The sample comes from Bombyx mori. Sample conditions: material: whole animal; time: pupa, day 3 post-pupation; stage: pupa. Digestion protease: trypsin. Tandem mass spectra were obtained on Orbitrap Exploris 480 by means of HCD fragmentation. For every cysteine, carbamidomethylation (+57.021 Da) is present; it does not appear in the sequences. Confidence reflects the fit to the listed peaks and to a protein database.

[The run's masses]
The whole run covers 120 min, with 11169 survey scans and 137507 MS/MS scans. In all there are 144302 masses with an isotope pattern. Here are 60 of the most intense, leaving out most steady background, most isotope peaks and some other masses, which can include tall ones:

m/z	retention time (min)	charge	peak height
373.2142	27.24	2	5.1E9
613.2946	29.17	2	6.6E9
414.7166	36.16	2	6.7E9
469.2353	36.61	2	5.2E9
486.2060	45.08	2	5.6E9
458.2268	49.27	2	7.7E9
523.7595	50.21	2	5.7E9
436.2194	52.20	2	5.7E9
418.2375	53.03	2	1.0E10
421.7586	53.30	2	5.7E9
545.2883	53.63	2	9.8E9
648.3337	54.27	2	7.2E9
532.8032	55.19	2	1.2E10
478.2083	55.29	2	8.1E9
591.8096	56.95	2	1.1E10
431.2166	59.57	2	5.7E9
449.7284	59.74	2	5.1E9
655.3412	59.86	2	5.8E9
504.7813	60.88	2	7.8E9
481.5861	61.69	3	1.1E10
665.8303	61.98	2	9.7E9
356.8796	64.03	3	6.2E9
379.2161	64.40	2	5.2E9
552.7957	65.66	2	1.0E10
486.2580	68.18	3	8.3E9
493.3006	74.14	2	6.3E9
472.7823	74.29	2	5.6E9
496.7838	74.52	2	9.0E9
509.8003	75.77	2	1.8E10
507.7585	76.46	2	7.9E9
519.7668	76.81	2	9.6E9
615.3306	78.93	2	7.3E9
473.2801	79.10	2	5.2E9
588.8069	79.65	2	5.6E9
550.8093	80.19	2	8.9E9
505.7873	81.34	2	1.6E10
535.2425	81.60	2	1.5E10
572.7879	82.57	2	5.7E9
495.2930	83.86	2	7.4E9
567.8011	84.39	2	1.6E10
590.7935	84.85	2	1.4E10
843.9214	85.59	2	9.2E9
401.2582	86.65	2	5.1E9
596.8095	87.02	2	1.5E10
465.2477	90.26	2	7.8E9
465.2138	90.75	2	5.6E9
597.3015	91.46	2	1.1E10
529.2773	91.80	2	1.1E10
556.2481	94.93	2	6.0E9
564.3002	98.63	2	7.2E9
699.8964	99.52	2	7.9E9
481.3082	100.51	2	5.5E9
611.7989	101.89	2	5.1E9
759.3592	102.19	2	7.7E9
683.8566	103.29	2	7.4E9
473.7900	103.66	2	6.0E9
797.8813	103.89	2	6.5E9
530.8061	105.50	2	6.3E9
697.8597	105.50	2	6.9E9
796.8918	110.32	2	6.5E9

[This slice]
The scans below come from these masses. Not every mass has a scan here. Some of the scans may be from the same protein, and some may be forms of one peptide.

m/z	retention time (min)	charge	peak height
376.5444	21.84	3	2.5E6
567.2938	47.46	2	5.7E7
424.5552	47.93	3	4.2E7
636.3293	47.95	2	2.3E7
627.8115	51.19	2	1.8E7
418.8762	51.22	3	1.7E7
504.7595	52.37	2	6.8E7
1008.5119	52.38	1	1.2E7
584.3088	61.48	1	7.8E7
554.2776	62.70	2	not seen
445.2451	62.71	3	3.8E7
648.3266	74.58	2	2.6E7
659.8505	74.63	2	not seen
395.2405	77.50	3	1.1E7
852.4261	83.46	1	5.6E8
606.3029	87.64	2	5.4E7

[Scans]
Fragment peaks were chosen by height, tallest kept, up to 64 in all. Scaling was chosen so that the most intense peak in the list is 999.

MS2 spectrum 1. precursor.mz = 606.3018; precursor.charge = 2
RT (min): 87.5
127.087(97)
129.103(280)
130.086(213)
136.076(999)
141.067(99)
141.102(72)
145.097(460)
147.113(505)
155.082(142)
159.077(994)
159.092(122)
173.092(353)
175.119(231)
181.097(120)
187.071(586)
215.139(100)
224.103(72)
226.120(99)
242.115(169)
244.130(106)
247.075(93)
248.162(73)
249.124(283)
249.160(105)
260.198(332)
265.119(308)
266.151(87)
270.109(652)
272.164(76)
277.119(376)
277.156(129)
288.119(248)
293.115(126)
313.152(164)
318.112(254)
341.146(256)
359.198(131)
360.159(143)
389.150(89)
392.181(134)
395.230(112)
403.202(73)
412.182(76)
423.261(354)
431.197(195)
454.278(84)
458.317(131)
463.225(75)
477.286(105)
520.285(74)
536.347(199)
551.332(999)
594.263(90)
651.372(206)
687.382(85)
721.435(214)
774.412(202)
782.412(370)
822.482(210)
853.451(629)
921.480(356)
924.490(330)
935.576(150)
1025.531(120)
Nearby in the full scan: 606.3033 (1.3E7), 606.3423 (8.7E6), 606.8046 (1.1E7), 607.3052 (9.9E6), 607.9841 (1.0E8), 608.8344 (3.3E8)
Peptide call: DATAAMDLYLK (prob. 0.99)
Fragment matches: y1-H2O (129.103) | y1-NH3 (130.086) | imm(Y) (136.076) | AT-CO internal (145.097) | y1 (147.113) | AT-H2O internal (155.082) | a2 (159.077) | AT internal (173.092) | b2 (187.071) | ATA-H2O internal (226.120) | ATA internal (244.130) | MD internal (247.075) | LY-CO internal (249.160) | y2 (260.198) | b3-H2O (270.109) | LY internal (277.156) | b3 (288.119) | AMD internal (318.112) | b4-H2O (341.146) | MDL internal (360.159) | AAMD internal (389.150) | DLY internal (392.181) | b5-H2O (412.182) | y3 (423.261) | AMDL internal (431.197) | y4 (536.347) | y5 (651.372) | y6 (782.412) | y7 (853.451) | y8 (924.490) | y9 (1025.531)

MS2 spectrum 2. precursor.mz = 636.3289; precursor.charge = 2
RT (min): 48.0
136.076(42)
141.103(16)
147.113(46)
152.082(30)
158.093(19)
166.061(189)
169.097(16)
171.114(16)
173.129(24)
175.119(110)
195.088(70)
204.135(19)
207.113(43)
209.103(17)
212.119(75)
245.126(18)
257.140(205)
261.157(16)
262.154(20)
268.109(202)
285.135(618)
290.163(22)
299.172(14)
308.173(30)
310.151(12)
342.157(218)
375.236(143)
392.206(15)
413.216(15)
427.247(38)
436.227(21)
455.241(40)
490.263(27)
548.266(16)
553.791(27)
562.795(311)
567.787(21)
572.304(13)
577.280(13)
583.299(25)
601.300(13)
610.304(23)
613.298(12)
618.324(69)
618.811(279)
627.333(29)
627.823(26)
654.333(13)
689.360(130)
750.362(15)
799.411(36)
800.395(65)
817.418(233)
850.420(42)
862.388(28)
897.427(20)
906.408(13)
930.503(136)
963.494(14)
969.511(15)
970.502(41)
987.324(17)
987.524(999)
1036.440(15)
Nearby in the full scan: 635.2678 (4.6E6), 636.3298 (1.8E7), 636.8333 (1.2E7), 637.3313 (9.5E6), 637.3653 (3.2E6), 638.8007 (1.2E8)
Peptide call: FHGIQAQDLSR (prob. 0.99)
Fragment matches: y1-NH3 (158.093) | GI internal (171.114) | y1 (175.119) | HG internal (195.088) | y2-NH3 (245.126) | a2 (257.140) | y2 (262.154) | b2 (285.135) | GIQ internal (299.172) | HGI internal (308.173) | b3 (342.157) | y3 (375.236) | a4 (427.247) | b4 (455.241) | y4 (490.263) | y10-H2O++ (553.791) | y10++ (562.795) | b5 (583.299) | y5-NH3 (601.300) | y5 (618.324) | b6 (654.333) | y6 (689.360) | y7-H2O (799.411) | y7-NH3 (800.395) | y7 (817.418) | b8 (897.427) | y8 (930.503) | y9-H2O (969.511) | y9-NH3 (970.502) | y9 (987.524)

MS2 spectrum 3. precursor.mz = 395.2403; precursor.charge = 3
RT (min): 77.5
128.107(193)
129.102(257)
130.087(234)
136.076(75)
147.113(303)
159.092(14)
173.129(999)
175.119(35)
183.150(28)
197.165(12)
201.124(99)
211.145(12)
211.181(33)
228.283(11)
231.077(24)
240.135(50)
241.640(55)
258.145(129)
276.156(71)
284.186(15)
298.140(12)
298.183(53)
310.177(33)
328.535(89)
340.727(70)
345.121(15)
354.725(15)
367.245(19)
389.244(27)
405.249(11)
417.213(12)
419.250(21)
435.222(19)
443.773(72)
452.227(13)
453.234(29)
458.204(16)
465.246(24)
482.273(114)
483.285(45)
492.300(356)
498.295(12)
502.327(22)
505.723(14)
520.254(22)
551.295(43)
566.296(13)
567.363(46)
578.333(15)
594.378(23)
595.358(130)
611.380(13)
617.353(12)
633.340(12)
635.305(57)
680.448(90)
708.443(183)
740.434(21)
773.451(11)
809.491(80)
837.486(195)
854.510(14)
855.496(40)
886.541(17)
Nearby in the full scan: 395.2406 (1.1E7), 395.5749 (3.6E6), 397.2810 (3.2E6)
Peptide call: KQIQIPTEVK (prob. 0.30); KQIQPITEVK (prob. 0.05); KQIQIPTVEK (prob. 0.05); something else (prob. 0.60)
The peaks leave doubt about the order of one residue pair.
Fragment matches, taking the likeliest candidate: y1-H2O (129.102) | y1-NH3 (130.087) | y1 (147.113) | b2-NH3 (240.135) | b6++ (354.725) | b7++ (405.249) | a6 (680.448) | b6 (708.443) | b7 (809.491)

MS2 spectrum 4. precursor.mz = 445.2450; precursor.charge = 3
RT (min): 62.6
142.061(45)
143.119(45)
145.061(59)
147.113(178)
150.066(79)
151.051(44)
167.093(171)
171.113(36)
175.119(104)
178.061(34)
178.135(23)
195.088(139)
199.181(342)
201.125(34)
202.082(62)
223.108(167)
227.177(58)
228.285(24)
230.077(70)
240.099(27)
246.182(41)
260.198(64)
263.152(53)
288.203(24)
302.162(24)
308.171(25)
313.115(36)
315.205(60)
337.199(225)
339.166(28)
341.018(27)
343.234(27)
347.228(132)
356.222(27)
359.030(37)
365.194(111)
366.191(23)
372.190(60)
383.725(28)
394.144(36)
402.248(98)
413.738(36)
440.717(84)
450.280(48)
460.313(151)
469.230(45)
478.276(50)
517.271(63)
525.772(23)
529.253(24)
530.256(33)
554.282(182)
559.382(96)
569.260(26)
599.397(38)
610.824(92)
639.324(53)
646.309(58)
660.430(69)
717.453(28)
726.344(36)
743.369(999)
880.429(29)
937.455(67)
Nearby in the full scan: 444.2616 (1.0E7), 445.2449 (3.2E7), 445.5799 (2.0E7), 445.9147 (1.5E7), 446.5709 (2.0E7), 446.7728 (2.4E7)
Peptide call: LLGLGHPEDNIR (prob. 0.99)
Fragment matches: LG-CO internal (143.119) | GH-CO internal (167.093) | LG internal (171.113) | y1 (175.119) | GH internal (195.088) | a2 (199.181) | DN-CO internal (202.082) | b2 (227.177) | DN internal (230.077) | y2 (288.203) | LGH internal (308.171) | GLGH internal (365.194) | y6++ (372.190) | y3 (402.248) | y7++ (440.717) | y8++ (469.230) | y4 (517.271) | y9++ (525.772) | y10++ (554.282) | PEDNI internal (569.260) | y11++ (610.824) | y5 (646.309) | y6-NH3 (726.344) | y6 (743.369) | y7 (880.429) | y8 (937.455)

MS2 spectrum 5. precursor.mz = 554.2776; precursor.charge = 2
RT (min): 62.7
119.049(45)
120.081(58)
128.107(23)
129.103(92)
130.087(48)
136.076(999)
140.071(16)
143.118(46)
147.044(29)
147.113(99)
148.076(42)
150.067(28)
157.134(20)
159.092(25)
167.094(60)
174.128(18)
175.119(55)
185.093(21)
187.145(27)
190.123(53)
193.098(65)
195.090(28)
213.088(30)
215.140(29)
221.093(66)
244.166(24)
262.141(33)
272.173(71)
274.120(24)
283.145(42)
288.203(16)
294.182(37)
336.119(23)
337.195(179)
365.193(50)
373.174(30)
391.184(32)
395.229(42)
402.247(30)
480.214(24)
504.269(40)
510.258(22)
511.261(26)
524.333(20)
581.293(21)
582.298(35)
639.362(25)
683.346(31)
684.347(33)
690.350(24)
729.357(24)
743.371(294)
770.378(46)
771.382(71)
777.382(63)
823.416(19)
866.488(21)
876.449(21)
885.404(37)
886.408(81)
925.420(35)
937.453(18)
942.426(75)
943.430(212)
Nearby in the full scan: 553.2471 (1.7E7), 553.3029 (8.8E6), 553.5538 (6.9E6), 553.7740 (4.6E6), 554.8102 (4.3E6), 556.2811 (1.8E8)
Peptide call: ETVSWIEDK at M+1 (prob. 0.90)
Fragment matches: y1-H2O (129.103) | y1-NH3 (130.087) | y1 (147.113) | imm(W) (159.092) | b2-H2O (213.088) | y2 (262.141) | y3-H2O (373.174) | y3 (391.184) | y4 (504.269) | y5 (690.350) | y6 (777.382) | y7 (876.449) | b8-H2O (942.426) | b8-H2O isotope (943.430)

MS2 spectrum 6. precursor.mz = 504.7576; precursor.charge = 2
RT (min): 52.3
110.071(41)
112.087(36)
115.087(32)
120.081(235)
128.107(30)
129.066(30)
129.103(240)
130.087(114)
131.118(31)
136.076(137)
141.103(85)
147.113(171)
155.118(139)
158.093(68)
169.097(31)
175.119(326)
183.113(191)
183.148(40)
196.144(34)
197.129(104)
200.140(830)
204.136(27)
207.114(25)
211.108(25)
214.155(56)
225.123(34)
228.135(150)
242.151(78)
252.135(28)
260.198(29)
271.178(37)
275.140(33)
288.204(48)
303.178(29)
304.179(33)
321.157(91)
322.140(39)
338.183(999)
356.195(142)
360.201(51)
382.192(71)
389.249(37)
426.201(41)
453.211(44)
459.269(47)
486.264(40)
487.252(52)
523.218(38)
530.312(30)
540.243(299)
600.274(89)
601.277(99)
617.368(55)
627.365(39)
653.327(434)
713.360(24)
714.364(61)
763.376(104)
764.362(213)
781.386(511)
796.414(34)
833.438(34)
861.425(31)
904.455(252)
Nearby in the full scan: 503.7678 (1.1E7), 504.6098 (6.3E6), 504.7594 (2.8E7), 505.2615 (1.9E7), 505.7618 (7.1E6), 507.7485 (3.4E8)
Peptide call: NLQISDYR (prob. 0.99)
Fragment matches: imm(R-NH3) (112.087) | imm(Y) (136.076) | y1-NH3 (158.093) | y1 (175.119) | a2 (200.140) | b2-NH3 (211.108) | LQ-CO internal (214.155) | b2 (228.135) | LQ internal (242.151) | y2-NH3 (321.157) | y2 (338.183) | b3 (356.195) | y6-H2O++ (382.192) | y3 (453.211) | y4-NH3 (523.218) | y4 (540.243) | y5 (653.327) | y6-H2O (763.376) | y6-NH3 (764.362) | y6 (781.386)

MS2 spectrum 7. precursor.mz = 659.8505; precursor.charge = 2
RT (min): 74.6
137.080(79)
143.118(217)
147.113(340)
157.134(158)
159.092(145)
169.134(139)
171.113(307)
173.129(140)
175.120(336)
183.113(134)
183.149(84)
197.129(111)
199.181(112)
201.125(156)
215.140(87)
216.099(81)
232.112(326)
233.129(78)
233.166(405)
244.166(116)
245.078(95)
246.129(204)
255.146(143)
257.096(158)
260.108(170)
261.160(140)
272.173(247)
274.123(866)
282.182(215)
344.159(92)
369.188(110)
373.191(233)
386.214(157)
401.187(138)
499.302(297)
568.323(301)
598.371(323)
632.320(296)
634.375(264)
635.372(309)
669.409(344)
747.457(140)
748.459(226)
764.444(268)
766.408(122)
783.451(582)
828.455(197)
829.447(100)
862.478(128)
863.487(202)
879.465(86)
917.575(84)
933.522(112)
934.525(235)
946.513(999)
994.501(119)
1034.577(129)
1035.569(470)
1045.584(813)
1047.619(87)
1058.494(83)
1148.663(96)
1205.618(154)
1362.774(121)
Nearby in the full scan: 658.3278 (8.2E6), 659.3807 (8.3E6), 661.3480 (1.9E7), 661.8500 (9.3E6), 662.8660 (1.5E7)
Peptide call: ICVYNAVINPR (prob. 0.99)
Fragment matches: AV-CO internal (143.118) | AV internal (171.113) | y1 (175.120) | CV-CO internal (232.112) | a2 (246.129) | y2-NH3 (255.146) | CV internal (260.108) | y2 (272.173) | b2 (274.123) | y3-NH3 (369.188) | b3 (373.191) | y3 (386.214) | y4 (499.302) | y5 (598.371) | y6 (669.409) | y7 (783.451) | y8 (946.513) | y9 (1045.584) | y10 (1205.618)

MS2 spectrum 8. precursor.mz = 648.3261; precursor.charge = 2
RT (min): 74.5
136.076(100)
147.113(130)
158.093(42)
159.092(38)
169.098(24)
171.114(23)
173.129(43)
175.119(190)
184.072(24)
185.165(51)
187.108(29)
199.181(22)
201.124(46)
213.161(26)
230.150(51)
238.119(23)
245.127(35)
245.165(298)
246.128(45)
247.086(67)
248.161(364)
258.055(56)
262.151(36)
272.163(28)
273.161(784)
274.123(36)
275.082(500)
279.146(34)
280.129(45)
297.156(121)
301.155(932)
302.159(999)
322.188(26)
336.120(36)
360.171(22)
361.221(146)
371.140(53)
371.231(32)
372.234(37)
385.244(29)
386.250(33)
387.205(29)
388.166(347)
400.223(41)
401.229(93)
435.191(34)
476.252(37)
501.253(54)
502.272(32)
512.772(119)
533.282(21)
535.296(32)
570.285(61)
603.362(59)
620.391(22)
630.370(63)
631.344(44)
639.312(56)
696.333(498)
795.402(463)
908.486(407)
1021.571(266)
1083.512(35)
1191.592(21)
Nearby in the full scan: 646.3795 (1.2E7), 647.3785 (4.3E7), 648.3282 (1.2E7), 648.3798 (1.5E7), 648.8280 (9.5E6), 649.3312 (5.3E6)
Peptide call: NCLLVGYDVSR (prob. 0.99)
Fragment matches: imm(Y) (136.076) | y1-NH3 (158.093) | VS-H2O internal (169.098) | y1 (175.119) | LV-CO internal (185.165) | VS internal (187.108) | LV internal (213.161) | y2-NH3 (245.127) | CL-CO internal (246.128) | a2 (247.086) | b2-NH3 (258.055) | y2 (262.151) | CL internal (274.123) | b2 (275.082) | GYD internal (336.120) | a3 (360.171) | y3 (361.221) | b3-NH3 (371.140) | CLL internal (387.205) | b3 (388.166) | VGYD internal (435.191) | y4 (476.252) | b4 (501.253) | y5 (639.312) | y6 (696.333) | y7 (795.402) | y8 (908.486) | y9 (1021.571)

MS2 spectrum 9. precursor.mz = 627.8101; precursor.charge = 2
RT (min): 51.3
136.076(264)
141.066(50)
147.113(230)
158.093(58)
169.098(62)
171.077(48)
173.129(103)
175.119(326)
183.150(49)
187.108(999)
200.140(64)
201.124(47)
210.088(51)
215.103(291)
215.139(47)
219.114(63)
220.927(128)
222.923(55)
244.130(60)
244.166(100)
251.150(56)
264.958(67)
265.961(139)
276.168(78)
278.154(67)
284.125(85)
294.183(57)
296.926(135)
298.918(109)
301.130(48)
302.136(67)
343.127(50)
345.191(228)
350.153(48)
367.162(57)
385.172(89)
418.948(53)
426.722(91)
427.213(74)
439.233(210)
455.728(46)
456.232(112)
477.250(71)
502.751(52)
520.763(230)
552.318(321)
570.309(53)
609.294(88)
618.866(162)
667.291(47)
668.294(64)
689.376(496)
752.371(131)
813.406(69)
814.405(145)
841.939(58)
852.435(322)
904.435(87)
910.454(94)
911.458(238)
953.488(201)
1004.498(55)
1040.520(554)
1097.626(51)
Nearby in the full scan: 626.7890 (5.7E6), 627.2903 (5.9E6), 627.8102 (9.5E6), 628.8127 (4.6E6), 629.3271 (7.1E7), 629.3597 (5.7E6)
Peptide call: DVSTYHLYTR (prob. 0.99)
Fragment matches: imm(Y) (136.076) | y1-NH3 (158.093) | y1 (175.119) | a2 (187.108) | b2 (215.103) | HL internal (251.150) | y2 (276.168) | b3-H2O (284.125) | YH internal (301.130) | b3 (302.136) | y5++ (345.191) | b4-H2O (385.172) | y6++ (426.722) | y3 (439.233) | y7++ (477.250) | y8++ (520.763) | y4 (552.318) | y5 (689.376) | y6 (852.435) | y7 (953.488) | y8 (1040.520)

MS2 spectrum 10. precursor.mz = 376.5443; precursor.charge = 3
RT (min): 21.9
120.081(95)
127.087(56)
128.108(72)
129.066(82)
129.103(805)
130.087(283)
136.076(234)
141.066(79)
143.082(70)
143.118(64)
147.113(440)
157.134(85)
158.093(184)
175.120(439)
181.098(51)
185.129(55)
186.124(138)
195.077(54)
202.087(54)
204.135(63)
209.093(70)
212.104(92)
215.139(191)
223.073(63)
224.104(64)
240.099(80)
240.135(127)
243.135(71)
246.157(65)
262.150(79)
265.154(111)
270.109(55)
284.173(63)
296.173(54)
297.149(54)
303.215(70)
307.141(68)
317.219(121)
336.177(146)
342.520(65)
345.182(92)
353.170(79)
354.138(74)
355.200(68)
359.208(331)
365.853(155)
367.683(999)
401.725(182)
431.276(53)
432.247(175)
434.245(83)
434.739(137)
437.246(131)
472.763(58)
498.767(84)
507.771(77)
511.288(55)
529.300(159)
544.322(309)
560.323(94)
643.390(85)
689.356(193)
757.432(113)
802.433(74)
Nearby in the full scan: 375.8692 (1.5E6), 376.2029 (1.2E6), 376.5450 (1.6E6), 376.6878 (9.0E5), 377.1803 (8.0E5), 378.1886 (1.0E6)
Peptide call: LEQNVGKPSR (prob. 0.99)
Fragment matches: y1-NH3 (158.093) | y1 (175.120) | a2 (215.139) | b2 (243.135) | y2 (262.150) | y3 (359.208) | y8-H2O++ (434.245) | y8-NH3++ (434.739) | y9-H2O++ (498.767) | y9++ (507.771) | y5 (544.322) | y6 (643.390) | y7 (757.432)

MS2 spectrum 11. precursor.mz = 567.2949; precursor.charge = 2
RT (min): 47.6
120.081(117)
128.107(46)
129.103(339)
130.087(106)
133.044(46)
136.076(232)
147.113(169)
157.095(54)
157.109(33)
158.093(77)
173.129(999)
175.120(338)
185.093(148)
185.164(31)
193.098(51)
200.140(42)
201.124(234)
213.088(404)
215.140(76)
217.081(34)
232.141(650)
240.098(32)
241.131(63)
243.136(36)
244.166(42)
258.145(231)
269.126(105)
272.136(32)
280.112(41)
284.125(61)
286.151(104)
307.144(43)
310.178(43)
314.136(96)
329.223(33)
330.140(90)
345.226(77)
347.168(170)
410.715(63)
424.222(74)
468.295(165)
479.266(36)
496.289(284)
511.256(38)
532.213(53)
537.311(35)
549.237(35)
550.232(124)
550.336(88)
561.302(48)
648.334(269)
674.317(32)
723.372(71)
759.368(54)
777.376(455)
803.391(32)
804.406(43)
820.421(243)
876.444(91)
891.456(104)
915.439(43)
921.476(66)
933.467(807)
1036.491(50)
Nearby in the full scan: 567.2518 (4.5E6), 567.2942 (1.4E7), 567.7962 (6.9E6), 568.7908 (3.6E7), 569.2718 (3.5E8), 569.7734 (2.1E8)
Peptide call: SIGVESSEGIR (prob. 0.99)
Fragment matches: y1-H2O (157.109) | y1-NH3 (158.093) | a2 (173.129) | y1 (175.120) | b2 (201.124) | ES internal (217.081) | b3 (258.145) | y3 (345.226) | y5 (561.302) | y6 (648.334) | y7-H2O (759.368) | y7 (777.376) | y8 (876.444) | y9 (933.467)

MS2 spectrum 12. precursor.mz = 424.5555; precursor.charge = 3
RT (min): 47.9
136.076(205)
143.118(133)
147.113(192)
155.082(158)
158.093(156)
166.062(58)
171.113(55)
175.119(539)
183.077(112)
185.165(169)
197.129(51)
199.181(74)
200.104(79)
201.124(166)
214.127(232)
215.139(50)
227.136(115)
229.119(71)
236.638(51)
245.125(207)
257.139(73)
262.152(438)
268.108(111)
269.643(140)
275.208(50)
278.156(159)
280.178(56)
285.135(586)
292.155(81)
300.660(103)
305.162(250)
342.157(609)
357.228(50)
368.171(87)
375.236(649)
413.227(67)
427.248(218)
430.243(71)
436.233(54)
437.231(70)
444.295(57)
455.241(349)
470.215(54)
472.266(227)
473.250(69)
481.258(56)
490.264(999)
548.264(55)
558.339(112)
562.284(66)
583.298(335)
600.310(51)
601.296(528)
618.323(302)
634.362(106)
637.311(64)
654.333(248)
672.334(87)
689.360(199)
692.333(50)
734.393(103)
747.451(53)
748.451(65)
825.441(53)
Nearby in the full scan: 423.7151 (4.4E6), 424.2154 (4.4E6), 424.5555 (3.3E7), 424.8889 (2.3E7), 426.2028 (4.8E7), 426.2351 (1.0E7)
Same neutral mass as scan 2, in a different charge state and at about the same time. The peaks in common include scan 2's b5, b6, y1, y2, y3, y4, y5 and y6.
Peptide call: FHGIQAQDLSR (prob. 0.99)
Fragment matches: GI-CO internal (143.118) | y1-NH3 (158.093) | GI internal (171.113) | y1 (175.119) | QA internal (200.104) | LS internal (201.124) | DL internal (229.119) | y2-NH3 (245.125) | a2 (257.139) | y2 (262.152) | b2 (285.135) | b5++ (292.155) | y5-H2O++ (300.660) | b3 (342.157) | y3-H2O (357.228) | y3 (375.236) | a4 (427.248) | HGIQ internal (436.233) | b4-H2O (437.231) | b4 (455.241) | y4 (490.264) | b5 (583.298) | y5-H2O (600.310) | y5-NH3 (601.296) | y5 (618.323) | b6-NH3 (637.311) | b6 (654.333) | y6-NH3 (672.334) | y6 (689.360)

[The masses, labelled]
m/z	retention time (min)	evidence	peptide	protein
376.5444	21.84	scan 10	LEQNVGKPSR	RRM domain-containing protein (A0A8R2DKP8)
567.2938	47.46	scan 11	SIGVESSEGIR	Exonuclease domain-containing protein (A0A8R1WJG4)
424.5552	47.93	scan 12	FHGIQAQDLSR	Exonuclease domain-containing protein (A0A8R1WJG4)
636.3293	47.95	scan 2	FHGIQAQDLSR	Exonuclease domain-containing protein (A0A8R1WJG4)
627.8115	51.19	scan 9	DVSTYHLYTR	Exonuclease domain-containing protein (A0A8R1WJG4)
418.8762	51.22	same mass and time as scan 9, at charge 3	DVSTYHLYTR	Exonuclease domain-containing protein (A0A8R1WJG4)
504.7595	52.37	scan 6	NLQISDYR	Exonuclease domain-containing protein (A0A8R1WJG4)
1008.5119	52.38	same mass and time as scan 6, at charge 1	NLQISDYR	Exonuclease domain-containing protein (A0A8R1WJG4)
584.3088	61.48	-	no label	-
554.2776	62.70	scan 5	ETVSWIEDK at M+1	-
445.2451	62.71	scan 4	LLGLGHPEDNIR	Exonuclease domain-containing protein (A0A8R1WJG4)
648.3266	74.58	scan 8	NCLLVGYDVSR	Exonuclease domain-containing protein (A0A8R1WJG4)
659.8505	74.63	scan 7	ICVYNAVINPR	Exonuclease domain-containing protein (A0A8R1WJG4)
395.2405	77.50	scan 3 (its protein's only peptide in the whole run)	KQIQIPTEVK (only a guess)	Uncharacterized protein (A0A8R2C8T8), if the peptide is right (rests on one peptide)
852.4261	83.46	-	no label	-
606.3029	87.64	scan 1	DATAAMDLYLK	Exonuclease domain-containing protein (A0A8R1WJG4)

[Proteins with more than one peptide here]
- Scans 1, 2, 4, 6, 7, 8, 9, 11 and 12: 8 peptides of Exonuclease domain-containing protein (A0A8R1WJG4). These scans cover residues 11-21, 35-53, 56-66, 83-93, 97-118 and 147-157 of its 183 residues.